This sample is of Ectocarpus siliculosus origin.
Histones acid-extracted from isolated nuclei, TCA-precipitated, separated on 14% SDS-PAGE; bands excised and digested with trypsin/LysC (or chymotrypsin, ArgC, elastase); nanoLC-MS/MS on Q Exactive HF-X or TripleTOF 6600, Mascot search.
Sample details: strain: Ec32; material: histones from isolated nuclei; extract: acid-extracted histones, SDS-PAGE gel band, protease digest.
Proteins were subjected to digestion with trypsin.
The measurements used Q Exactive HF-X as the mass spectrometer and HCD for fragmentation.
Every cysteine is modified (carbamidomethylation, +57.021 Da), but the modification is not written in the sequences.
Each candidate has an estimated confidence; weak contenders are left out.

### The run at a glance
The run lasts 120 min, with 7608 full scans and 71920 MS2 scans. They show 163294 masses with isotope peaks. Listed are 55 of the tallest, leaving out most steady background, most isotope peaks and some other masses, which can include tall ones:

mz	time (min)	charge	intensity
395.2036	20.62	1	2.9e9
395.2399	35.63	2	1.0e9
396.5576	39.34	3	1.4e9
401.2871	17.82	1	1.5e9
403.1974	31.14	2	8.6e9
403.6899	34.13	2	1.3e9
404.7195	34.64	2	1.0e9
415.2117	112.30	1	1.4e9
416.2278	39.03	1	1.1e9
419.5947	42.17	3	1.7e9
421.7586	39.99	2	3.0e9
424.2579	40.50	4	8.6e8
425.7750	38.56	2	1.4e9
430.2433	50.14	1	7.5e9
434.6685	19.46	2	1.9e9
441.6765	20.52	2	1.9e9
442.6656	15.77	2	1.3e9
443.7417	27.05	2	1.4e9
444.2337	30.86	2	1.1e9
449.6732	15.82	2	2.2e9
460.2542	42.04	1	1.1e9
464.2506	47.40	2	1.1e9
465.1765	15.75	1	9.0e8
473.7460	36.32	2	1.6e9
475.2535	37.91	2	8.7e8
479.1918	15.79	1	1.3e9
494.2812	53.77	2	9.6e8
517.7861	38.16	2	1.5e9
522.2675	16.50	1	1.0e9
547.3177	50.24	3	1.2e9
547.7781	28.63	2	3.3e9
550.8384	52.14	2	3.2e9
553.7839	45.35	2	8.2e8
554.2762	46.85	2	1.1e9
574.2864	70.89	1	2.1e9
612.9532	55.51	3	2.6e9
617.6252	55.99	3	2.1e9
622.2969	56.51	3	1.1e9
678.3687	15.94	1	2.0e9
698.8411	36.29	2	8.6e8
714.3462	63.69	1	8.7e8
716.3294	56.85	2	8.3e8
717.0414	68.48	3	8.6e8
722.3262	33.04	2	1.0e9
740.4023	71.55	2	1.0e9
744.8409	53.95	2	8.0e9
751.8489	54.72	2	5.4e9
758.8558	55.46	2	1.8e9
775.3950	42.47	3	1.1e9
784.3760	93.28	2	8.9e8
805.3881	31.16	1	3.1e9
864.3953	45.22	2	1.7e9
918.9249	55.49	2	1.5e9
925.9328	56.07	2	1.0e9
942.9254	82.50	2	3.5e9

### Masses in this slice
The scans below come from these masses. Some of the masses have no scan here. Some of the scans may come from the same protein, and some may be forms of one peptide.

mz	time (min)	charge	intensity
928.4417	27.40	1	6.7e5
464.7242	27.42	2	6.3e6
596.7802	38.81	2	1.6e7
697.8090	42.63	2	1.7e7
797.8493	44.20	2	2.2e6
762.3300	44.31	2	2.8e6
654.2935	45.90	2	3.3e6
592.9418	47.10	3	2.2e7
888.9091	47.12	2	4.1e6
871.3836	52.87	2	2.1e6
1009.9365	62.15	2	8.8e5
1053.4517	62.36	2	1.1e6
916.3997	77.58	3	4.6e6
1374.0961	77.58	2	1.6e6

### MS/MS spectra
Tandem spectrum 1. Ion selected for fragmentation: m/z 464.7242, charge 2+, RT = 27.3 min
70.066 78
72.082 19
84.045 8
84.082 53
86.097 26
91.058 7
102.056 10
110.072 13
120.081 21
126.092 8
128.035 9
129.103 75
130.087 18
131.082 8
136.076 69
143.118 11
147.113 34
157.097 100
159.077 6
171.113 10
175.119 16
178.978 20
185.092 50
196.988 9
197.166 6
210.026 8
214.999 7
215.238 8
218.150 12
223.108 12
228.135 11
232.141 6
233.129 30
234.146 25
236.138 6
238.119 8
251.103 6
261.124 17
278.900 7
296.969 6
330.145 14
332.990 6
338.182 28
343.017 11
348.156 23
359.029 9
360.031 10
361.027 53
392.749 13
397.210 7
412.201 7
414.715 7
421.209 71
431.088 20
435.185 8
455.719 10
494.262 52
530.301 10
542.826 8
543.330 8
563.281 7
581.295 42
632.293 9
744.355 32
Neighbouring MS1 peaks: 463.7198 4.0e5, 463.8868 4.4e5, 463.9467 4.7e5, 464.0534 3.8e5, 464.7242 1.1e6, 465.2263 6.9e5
Best candidate: SPYSPYSK
Assignment confidence: confident
From: Extrinsic protein in photosystem II (Esi_0099_0089, D8LUC2)
Assigned peaks: 70.066 [Imm-P], 84.082 [Imm-K-NH3], 129.103 [y(1)-H2O], 130.087 [y(1)-NH3], 136.076 [Imm-Y], 147.113 [y(1)], 157.097 [a(2)], 185.092 [b(2)], 223.108 [internal YS-CO], 233.129 [internal PY-CO], 234.146 [y(2)], 251.103 [internal YS], 261.124 [internal PY], 330.145 [b(3)-H2O], 348.156 [b(3)], 397.210 [y(3)], 412.201 [y(7)-H2O++], 421.209 [y(7)++], 435.185 [b(4)], 455.719 [prec-H2O++], 494.262 [y(4)], 563.281 [y(5)-H2O], 581.295 [y(5)], 744.355 [y(6)]

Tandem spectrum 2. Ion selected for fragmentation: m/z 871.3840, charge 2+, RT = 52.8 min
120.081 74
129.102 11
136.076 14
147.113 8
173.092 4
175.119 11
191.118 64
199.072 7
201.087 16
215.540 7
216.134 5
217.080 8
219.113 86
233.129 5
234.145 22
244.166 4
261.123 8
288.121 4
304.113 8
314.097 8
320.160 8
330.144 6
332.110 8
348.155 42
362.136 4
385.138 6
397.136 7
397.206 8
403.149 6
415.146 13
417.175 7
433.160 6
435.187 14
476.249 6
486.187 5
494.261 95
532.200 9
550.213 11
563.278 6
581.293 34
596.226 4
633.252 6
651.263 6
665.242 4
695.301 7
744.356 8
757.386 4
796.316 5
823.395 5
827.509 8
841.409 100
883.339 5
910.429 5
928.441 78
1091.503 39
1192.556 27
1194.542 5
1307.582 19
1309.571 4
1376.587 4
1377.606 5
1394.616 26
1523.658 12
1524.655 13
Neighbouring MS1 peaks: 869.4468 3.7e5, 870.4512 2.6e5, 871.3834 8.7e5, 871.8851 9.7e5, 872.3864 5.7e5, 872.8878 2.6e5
Relative to scan 1, the neutral mass is about 813.32 Da heavier. The peaks in common include that scan's y(1), y(2), y(3), y(4), y(5) and y(6).
Best candidate: FAESDTYSPYSPYSK
Assignment confidence: confident
From: Extrinsic protein in photosystem II (Esi_0099_0089, D8LUC2)
Assigned peaks: 120.081 [Imm-F], 129.102 [y(1)-H2O], 136.076 [Imm-Y], 147.113 [y(1)], 173.092 [internal AE-CO], 191.118 [a(2)], 199.072 [internal ES-H2O], 201.087 [internal AE], 216.134 [y(2)-H2O], 217.080 [internal ES], 219.113 [b(2)], 233.129 [internal PY-CO], 234.145 [y(2)], 261.123 [internal PY], 288.121 [internal AES], 304.113 [internal SDT], 314.097 [internal ESD-H2O], 320.160 [a(3)], 330.144 [b(3)-H2O], 332.110 [internal ESD], 348.155 [b(3)], 397.206 [y(3)], 403.149 [internal AESD], 417.175 [b(4)-H2O], 433.160 [internal ESDT], 435.187 [b(4)], 476.249 [y(4)-H2O], 494.261 [y(4)], 532.200 [b(5)-H2O], 550.213 [b(5)], 563.278 [y(5)-H2O], 581.293 [y(5)], 633.252 [b(6)-H2O], 651.263 [b(6)], 695.301 [internal PYSPYS], 744.356 [y(6)], 796.316 [b(7)-H2O], 823.395 [y(7)-H2O], 841.409 [y(7)], 883.339 [b(8)-H2O], 910.429 [y(8)-H2O], 928.441 [y(8)], 1091.503 [y(9)], 1192.556 [y(10)], 1307.582 [y(11)], 1394.616 [y(12)], 1523.658 [y(13)], 1524.655 [y(13) 13C]

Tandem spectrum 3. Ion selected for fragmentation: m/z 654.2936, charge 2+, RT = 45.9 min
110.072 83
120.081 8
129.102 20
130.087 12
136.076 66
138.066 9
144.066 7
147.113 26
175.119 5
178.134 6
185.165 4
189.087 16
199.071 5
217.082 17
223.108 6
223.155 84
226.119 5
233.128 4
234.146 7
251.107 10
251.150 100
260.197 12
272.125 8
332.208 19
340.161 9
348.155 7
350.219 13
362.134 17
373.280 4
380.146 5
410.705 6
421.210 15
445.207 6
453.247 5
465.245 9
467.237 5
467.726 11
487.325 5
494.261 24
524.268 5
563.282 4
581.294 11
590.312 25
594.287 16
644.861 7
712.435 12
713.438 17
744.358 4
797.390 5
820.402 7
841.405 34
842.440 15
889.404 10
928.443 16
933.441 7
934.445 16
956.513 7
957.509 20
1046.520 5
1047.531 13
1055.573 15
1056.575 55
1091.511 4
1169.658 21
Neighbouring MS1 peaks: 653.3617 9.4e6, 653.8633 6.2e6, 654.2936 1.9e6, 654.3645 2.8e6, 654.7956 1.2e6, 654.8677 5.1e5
Against scan 1, the neutral mass is about 379.14 Da heavier. The peaks in common include scan 1's y(1), y(2), y(4), y(5), y(6) and y(7)++.
Best candidate: DTYSPYSPYSK
Assignment confidence: confident
From: Extrinsic protein in photosystem II (Esi_0099_0089, D8LUC2)
Assigned peaks: 129.102 [y(1)-H2O], 130.087 [y(1)-NH3], 136.076 [Imm-Y], 147.113 [y(1)], 189.087 [a(2)], 199.071 [b(2)-H2O], 217.082 [b(2)], 234.146 [y(2)], 348.155 [internal YSP], 362.134 [b(3)-H2O], 380.146 [b(3)], 421.210 [y(7)++], 445.207 [internal PYSP], 494.261 [y(4)], 563.282 [y(5)-H2O], 581.294 [y(5)], 744.358 [y(6)], 841.405 [y(7)], 928.443 [y(8)], 1091.511 [y(9)]

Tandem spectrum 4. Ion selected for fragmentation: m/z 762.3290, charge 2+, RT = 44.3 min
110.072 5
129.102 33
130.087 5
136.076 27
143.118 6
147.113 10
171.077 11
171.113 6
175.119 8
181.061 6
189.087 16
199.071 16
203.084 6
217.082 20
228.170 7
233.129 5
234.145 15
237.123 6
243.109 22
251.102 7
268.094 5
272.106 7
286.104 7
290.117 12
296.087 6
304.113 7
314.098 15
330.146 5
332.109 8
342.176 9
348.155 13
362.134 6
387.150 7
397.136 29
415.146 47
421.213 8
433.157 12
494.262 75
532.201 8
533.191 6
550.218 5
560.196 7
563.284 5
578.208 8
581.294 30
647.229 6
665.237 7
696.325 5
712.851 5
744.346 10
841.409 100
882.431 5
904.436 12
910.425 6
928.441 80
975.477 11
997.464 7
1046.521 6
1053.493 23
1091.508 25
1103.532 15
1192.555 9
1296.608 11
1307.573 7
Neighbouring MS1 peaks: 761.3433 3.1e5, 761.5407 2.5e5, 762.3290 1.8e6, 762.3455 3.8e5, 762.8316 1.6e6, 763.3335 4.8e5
Relative to scan 3, the neutral mass is about 216.07 Da heavier. Shared peaks include scan 3's y(1), y(2), y(4), y(5), y(7), y(7)++, y(8) and y(9). Moved by the same mass: that scan's b(2) to 433.157 (b(4) here).
Best candidate: ESDTYSPYSPYSK
Assignment confidence: confident
From: Extrinsic protein in photosystem II (Esi_0099_0089, D8LUC2)
Assigned peaks: 129.102 [y(1)-H2O], 130.087 [y(1)-NH3], 136.076 [Imm-Y], 147.113 [y(1)], 189.087 [a(2)], 199.071 [b(2)-H2O], 217.082 [b(2)], 234.145 [y(2)], 251.102 [internal YS], 304.113 [a(3)], 314.098 [b(3)-H2O], 330.146 [internal YSP-H2O], 332.109 [b(3)], 348.155 [internal YSP], 415.146 [b(4)-H2O], 421.213 [y(7)++], 433.157 [b(4)], 494.262 [y(4)], 563.284 [y(5)-H2O], 578.208 [b(5)-H2O], 581.294 [y(5)], 665.237 [b(6)-H2O], 841.409 [y(7)], 910.425 [y(8)-H2O], 928.441 [y(8)], 1091.508 [y(9)], 1192.555 [y(10)], 1307.573 [y(11)]

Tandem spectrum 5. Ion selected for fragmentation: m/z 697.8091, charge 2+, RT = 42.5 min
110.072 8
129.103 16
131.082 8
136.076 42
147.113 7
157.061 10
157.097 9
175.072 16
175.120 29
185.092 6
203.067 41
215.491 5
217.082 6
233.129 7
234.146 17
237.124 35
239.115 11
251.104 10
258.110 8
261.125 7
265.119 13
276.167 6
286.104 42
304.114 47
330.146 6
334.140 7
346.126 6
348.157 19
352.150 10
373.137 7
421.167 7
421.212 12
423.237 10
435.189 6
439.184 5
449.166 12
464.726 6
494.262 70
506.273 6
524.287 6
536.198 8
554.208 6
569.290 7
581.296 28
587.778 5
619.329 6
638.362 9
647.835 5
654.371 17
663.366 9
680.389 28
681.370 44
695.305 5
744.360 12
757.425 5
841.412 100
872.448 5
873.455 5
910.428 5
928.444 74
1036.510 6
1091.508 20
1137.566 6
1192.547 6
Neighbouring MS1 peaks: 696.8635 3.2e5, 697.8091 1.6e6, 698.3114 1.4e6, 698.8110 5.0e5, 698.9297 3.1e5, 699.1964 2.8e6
Against scan 3, this peptide measures about 87.03 Da heavier. Shared peaks include that scan's y(2), y(4), y(5), y(6), y(7), y(7)++, y(8) and y(9). Shifted by that mass: that scan's b(2) to 304.114 (b(3) here).
Best candidate: SDTYSPYSPYSK
Assignment confidence: confident
From: Extrinsic protein in photosystem II (Esi_0099_0089, D8LUC2)
Assigned peaks: 129.103 [y(1)-H2O], 136.076 [Imm-Y], 147.113 [y(1)], 157.097 [internal SP-CO], 175.072 [a(2)], 185.092 [internal SP], 203.067 [b(2)], 217.082 [internal DT], 233.129 [internal PY-CO], 234.146 [y(2)], 237.124 [internal TY-CO], 251.104 [internal YS], 261.125 [internal PY], 265.119 [internal TY], 286.104 [b(3)-H2O], 304.114 [b(3)], 330.146 [internal YSP-H2O], 334.140 [internal TYS-H2O], 348.157 [internal YSP], 352.150 [internal TYS], 421.212 [y(7)++], 435.189 [internal SPYS], 449.166 [b(4)-H2O], 464.726 [y(8)++], 494.262 [y(4)], 536.198 [b(5)-H2O], 554.208 [b(5)], 581.296 [y(5)], 587.778 [y(10)-H2O++], 695.305 [internal PYSPYS], 744.360 [y(6)], 841.412 [y(7)], 910.428 [y(8)-H2O], 928.444 [y(8)], 1091.508 [y(9)], 1192.547 [y(10)]

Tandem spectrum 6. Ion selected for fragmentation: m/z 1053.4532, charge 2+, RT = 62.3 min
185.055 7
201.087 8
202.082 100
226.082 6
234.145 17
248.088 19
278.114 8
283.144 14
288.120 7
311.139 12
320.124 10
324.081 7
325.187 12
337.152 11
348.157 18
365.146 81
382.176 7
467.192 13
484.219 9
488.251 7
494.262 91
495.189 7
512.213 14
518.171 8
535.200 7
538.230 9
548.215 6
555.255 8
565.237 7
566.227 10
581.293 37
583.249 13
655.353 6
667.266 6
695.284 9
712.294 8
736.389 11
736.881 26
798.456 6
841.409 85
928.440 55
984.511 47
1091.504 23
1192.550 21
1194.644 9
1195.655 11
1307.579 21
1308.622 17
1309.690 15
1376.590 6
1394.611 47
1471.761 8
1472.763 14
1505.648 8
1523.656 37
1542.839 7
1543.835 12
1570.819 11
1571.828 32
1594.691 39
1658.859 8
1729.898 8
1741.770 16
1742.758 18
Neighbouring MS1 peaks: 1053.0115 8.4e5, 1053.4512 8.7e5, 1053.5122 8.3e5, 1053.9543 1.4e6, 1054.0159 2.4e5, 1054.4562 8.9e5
Relative to scan 2, the neutral mass is about 364.14 Da heavier. Recurring here: scan 2's y(5), y(7), y(8), y(9), y(10), y(11), y(12) and y(13). Moved by the same mass: that scan's b(2) to 583.249 (b(5) here), b(3) to 712.294 (b(6) here).
Best candidate: SNYFAESDTYSPYSPYSK
Assignment confidence: confident
From: Extrinsic protein in photosystem II (Esi_0099_0089, D8LUC2)
Assigned peaks: 185.055 [b(2)-NH3], 201.087 [internal AE], 202.082 [b(2)], 234.145 [y(2)], 278.114 [internal NY], 283.144 [internal YF-CO], 288.120 [internal AES], 311.139 [internal YF], 337.152 [a(3)], 348.157 [internal FAE], 365.146 [b(3)], 382.176 [internal YFA], 484.219 [a(4)], 494.262 [y(4)], 495.189 [b(4)-NH3], 512.213 [b(4)], 555.255 [a(5)], 565.237 [b(5)-H2O], 566.227 [b(5)-NH3], 581.293 [y(5)], 583.249 [b(5)], 712.294 [b(6)], 841.409 [y(7)], 928.440 [y(8)], 1091.504 [y(9)], 1192.550 [y(10)], 1307.579 [y(11)], 1376.590 [y(12)-H2O], 1394.611 [y(12)], 1505.648 [y(13)-H2O], 1523.656 [y(13)], 1594.691 [y(14)], 1741.770 [y(15)]

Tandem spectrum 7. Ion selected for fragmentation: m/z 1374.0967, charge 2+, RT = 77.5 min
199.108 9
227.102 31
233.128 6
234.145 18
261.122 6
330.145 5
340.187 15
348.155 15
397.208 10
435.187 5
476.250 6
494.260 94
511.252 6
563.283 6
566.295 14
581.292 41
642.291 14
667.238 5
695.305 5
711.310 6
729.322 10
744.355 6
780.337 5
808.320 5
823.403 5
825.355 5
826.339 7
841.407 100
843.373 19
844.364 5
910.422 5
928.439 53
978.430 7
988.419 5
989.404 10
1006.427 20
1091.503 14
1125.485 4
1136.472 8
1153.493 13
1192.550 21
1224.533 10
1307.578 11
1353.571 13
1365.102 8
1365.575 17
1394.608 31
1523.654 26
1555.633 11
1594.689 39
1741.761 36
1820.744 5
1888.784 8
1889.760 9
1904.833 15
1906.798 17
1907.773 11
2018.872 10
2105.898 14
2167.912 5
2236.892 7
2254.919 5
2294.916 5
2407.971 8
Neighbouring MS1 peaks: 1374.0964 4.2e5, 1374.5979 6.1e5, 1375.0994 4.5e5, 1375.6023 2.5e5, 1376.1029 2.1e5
Relative to scan 6, this peptide measures about 641.29 Da heavier. The peaks in common include scan 6's y(8), y(9), y(10), y(11), y(12), y(13), y(14) and y(15). Moved by the same mass: that scan's b(2) to 843.373 (b(9) here), b(3) to 1006.427 (b(10) here), b(4) to 1153.493 (b(11) here), b(5) to 1224.533 (b(12) here), b(6) to 1353.571 (b(13) here).
Best candidate: PELGGGMSNYFAESDTYSPYSPYSK
Assignment confidence: confident
From: Extrinsic protein in photosystem II (Esi_0099_0089, D8LUC2)
Assigned peaks: 199.108 [a(2)], 227.102 [b(2)], 233.128 [internal PY-CO], 234.145 [y(2)], 261.122 [internal PY], 330.145 [internal FAE-H2O], 340.187 [b(3)], 348.155 [internal FAE], 397.208 [b(4)], 435.187 [internal FAES], 476.250 [y(4)-H2O], 494.260 [y(4)], 511.252 [b(6)], 563.283 [y(5)-H2O], 581.292 [y(5)], 642.291 [b(7)], 695.305 [internal PYSPYS], 711.310 [b(8)-H2O], 729.322 [b(8)], 744.355 [y(6)], 823.403 [y(7)-H2O], 825.355 [b(9)-H2O], 826.339 [b(9)-NH3], 841.407 [y(7)], 843.373 [b(9)], 910.422 [y(8)-H2O], 928.439 [y(8)], 978.430 [a(10)], 988.419 [b(10)-H2O], 989.404 [b(10)-NH3], 1006.427 [b(10)], 1091.503 [y(9)], 1136.472 [b(11)-NH3], 1153.493 [b(11)], 1192.550 [y(10)], 1224.533 [b(12)], 1307.578 [y(11)], 1353.571 [b(13)], 1365.575 [prec-NH3++], 1394.608 [y(12)], 1523.654 [y(13)], 1555.633 [b(15)], 1594.689 [y(14)], 1741.761 [y(15)], 1889.760 [b(18)-NH3], 1904.833 [y(16)], 2018.872 [y(17)], 2105.898 [y(18)], 2236.892 [b(21)-NH3]

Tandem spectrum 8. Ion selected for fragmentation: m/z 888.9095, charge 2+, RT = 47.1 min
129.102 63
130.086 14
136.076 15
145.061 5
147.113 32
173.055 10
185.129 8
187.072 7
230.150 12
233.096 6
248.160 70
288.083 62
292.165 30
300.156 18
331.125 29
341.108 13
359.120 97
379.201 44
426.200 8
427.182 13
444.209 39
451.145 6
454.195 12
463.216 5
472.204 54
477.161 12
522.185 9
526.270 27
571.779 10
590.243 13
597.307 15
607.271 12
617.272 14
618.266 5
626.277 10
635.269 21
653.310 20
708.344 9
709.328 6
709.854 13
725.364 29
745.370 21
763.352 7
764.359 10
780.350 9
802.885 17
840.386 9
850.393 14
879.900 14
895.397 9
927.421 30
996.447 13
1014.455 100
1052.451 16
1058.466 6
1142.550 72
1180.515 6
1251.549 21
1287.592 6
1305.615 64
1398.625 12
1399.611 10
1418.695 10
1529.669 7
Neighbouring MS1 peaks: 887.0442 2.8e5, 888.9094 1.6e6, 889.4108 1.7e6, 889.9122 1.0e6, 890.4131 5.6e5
Best candidate: GDDALYKSSDQAFMTK
Assignment confidence: confident
From: Extrinsic protein in photosystem II (Esi_0099_0089, D8LUC2)
Assigned peaks: 129.102 [y(1)-H2O], 130.086 [y(1)-NH3], 136.076 [Imm-Y], 145.061 [a(2)], 147.113 [y(1)], 173.055 [b(2)], 185.129 [internal AL], 187.072 [internal DA], 230.150 [y(2)-H2O], 233.096 [internal MT], 248.160 [y(2)], 288.083 [b(3)], 292.165 [internal YK], 300.156 [internal DAL], 331.125 [a(4)], 341.108 [b(4)-H2O], 359.120 [b(4)], 379.201 [y(3)], 444.209 [a(5)], 454.195 [b(5)-H2O], 463.216 [internal DALY], 472.204 [b(5)], 526.270 [y(4)], 571.779 [y(10)++], 597.307 [y(5)], 607.271 [a(6)], 617.272 [b(12)-H2O++], 626.277 [b(12)++], 635.269 [b(6)], 653.310 [y(11)++], 708.344 [y(6)-NH3], 709.854 [y(12)++], 725.364 [y(6)], 745.370 [y(13)++], 802.885 [y(14)++], 840.386 [y(7)], 850.393 [b(8)], 879.900 [prec-H2O++], 927.421 [y(8)], 996.447 [y(9)-H2O], 1014.455 [y(9)], 1052.451 [b(10)], 1142.550 [y(10)], 1180.515 [b(11)], 1251.549 [b(12)], 1287.592 [y(11)-H2O], 1305.615 [y(11)], 1398.625 [b(13)], 1418.695 [y(12)], 1529.669 [b(14)]

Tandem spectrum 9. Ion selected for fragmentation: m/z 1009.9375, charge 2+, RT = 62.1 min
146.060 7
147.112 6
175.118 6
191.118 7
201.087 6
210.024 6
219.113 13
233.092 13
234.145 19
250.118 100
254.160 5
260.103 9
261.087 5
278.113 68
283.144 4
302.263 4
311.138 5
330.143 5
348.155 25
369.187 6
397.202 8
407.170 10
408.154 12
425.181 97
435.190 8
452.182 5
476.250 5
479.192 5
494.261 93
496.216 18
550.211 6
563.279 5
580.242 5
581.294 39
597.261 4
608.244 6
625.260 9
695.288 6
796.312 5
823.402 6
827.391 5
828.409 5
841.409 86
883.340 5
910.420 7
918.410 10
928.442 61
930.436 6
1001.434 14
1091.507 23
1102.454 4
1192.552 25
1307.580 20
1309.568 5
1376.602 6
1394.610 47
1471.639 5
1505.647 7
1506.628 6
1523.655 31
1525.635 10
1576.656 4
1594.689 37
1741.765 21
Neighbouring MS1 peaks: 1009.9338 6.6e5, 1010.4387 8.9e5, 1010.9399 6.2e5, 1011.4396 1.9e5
Compared with scan 6, this peptide measures about 87.03 Da lighter. Shared peaks include that scan's y(8), y(9), y(10), y(11), y(12), y(13), y(14) and y(15). Shifted by that mass: that scan's b(3) to 278.113 (b(2) here), b(4) to 425.181 (b(3) here), b(5) to 496.216 (b(4) here), b(6) to 625.260 (b(5) here).
Best candidate: NYFAESDTYSPYSPYSK
Assignment confidence: confident
From: Extrinsic protein in photosystem II (Esi_0099_0089, D8LUC2)
Assigned peaks: 147.112 [y(1)], 191.118 [internal FA-CO], 201.087 [internal AE], 219.113 [internal FA], 234.145 [y(2)], 250.118 [a(2)], 260.103 [b(2)-H2O], 261.087 [b(2)-NH3], 278.113 [b(2)], 283.144 [internal YF-CO], 311.138 [internal YF], 330.143 [internal FAE-H2O], 348.155 [internal FAE], 407.170 [b(3)-H2O], 408.154 [b(3)-NH3], 425.181 [b(3)], 435.190 [internal FAES], 476.250 [y(4)-H2O], 479.192 [b(4)-NH3], 494.261 [y(4)], 496.216 [b(4)], 563.279 [y(5)-H2O], 581.294 [y(5)], 625.260 [b(5)], 823.402 [y(7)-H2O], 841.409 [y(7)], 928.442 [y(8)], 1091.507 [y(9)], 1192.552 [y(10)], 1307.580 [y(11)], 1376.602 [y(12)-H2O], 1394.610 [y(12)], 1505.647 [y(13)-H2O], 1506.628 [y(13)-NH3], 1523.655 [y(13)], 1594.689 [y(14)], 1741.765 [y(15)]

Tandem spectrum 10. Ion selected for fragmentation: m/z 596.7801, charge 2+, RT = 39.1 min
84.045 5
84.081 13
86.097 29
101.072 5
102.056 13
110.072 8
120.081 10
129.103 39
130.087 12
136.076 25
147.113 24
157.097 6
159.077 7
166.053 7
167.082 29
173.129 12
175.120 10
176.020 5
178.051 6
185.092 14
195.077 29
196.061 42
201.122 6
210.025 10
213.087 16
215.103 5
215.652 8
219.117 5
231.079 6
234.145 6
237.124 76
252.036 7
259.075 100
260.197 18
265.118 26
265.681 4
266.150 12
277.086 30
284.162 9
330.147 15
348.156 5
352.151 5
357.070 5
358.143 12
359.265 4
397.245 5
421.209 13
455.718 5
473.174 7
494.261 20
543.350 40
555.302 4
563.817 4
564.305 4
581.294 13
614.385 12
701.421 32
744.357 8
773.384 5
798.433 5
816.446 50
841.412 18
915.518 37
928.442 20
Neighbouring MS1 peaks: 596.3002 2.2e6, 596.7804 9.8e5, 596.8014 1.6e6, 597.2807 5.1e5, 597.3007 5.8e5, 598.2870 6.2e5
Compared with scan 3, the neutral mass is about 115.03 Da lighter. Recurring here: that scan's y(1), y(2), y(4), y(5), y(6), y(7), y(7)++ and y(8). Moved by the same mass: that scan's b(3) to 265.118 (b(2) here).
Best candidate: TYSPYSPYSK
Assignment confidence: confident
From: Extrinsic protein in photosystem II (Esi_0099_0089, D8LUC2)
Assigned peaks: 84.081 [Imm-K-NH3], 129.103 [y(1)-H2O], 130.087 [y(1)-NH3], 136.076 [Imm-Y], 147.113 [y(1)], 234.145 [y(2)], 237.124 [a(2)], 265.118 [b(2)], 330.147 [internal YSP-H2O], 348.156 [internal YSP], 352.151 [b(3)], 421.209 [y(7)++], 455.718 [y(8)-H2O++], 494.261 [y(4)], 581.294 [y(5)], 744.357 [y(6)], 841.412 [y(7)], 928.442 [y(8)]

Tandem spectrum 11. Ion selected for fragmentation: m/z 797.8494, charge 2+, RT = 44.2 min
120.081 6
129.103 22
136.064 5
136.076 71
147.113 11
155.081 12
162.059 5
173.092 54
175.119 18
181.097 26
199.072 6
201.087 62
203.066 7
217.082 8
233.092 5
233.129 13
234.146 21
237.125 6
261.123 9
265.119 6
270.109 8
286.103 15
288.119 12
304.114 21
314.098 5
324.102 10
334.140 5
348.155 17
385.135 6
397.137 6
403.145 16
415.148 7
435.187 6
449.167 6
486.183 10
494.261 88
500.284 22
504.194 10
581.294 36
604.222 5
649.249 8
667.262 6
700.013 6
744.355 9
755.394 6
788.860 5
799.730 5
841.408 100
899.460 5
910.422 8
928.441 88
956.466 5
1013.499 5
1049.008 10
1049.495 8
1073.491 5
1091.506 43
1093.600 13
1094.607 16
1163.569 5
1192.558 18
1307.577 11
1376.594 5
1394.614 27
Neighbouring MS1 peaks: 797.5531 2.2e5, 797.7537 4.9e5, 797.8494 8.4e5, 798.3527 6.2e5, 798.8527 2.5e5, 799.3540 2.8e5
Against scan 4, this peptide measures about 71.04 Da heavier. The peaks in common include that scan's y(2), y(4), y(5), y(7), y(8), y(9), y(10) and y(11). Shifted by that mass: scan 4's b(2) to 288.119 (b(3) here), b(3) to 403.145 (b(4) here), b(4) to 504.194 (b(5) here).
Best candidate: AESDTYSPYSPYSK
Assignment confidence: confident
From: Extrinsic protein in photosystem II (Esi_0099_0089, D8LUC2)
Assigned peaks: 129.103 [y(1)-H2O], 136.076 [Imm-Y], 147.113 [y(1)], 173.092 [a(2)], 199.072 [internal ES-H2O], 201.087 [b(2)], 203.066 [internal SD], 217.082 [internal ES], 233.129 [internal PY-CO], 234.146 [y(2)], 237.125 [internal TY-CO], 261.123 [internal PY], 265.119 [internal TY], 270.109 [b(3)-H2O], 286.103 [internal SDT-H2O], 288.119 [b(3)], 304.114 [internal SDT], 348.155 [internal YSP], 385.135 [b(4)-H2O], 403.145 [b(4)], 435.187 [internal SPYS], 486.183 [b(5)-H2O], 494.261 [y(4)], 504.194 [b(5)], 581.294 [y(5)], 649.249 [b(6)-H2O], 667.262 [b(6)], 744.355 [y(6)], 841.408 [y(7)], 928.441 [y(8)], 1073.491 [y(9)-H2O], 1091.506 [y(9)], 1192.558 [y(10)], 1307.577 [y(11)], 1376.594 [y(12)-H2O], 1394.614 [y(12)]

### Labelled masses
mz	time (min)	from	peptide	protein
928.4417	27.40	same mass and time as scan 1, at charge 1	SPYSPYSK	Extrinsic protein in photosystem II (D8LUC2)
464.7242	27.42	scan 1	SPYSPYSK	Extrinsic protein in photosystem II (D8LUC2)
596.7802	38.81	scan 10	TYSPYSPYSK	Extrinsic protein in photosystem II (D8LUC2)
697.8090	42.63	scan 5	SDTYSPYSPYSK	Extrinsic protein in photosystem II (D8LUC2)
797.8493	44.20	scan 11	AESDTYSPYSPYSK	Extrinsic protein in photosystem II (D8LUC2)
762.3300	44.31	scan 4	ESDTYSPYSPYSK	Extrinsic protein in photosystem II (D8LUC2)
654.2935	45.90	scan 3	DTYSPYSPYSK	Extrinsic protein in photosystem II (D8LUC2)
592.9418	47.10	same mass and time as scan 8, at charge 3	GDDALYKSSDQAFMTK	Extrinsic protein in photosystem II (D8LUC2)
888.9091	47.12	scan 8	GDDALYKSSDQAFMTK	Extrinsic protein in photosystem II (D8LUC2)
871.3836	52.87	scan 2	FAESDTYSPYSPYSK	Extrinsic protein in photosystem II (D8LUC2)
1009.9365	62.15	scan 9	NYFAESDTYSPYSPYSK	Extrinsic protein in photosystem II (D8LUC2)
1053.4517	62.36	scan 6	SNYFAESDTYSPYSPYSK	Extrinsic protein in photosystem II (D8LUC2)
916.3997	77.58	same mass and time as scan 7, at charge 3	PELGGGMSNYFAESDTYSPYSPYSK	Extrinsic protein in photosystem II (D8LUC2)
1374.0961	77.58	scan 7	PELGGGMSNYFAESDTYSPYSPYSK	Extrinsic protein in photosystem II (D8LUC2)

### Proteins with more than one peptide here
- Scans 1, 2, 3, 4, 5, 6, 7, 8, 9, 10 and 11: 11 peptides of Extrinsic protein in photosystem II (Esi_0099_0089, D8LUC2). These scans cover residues 76-116 of its 213 residues.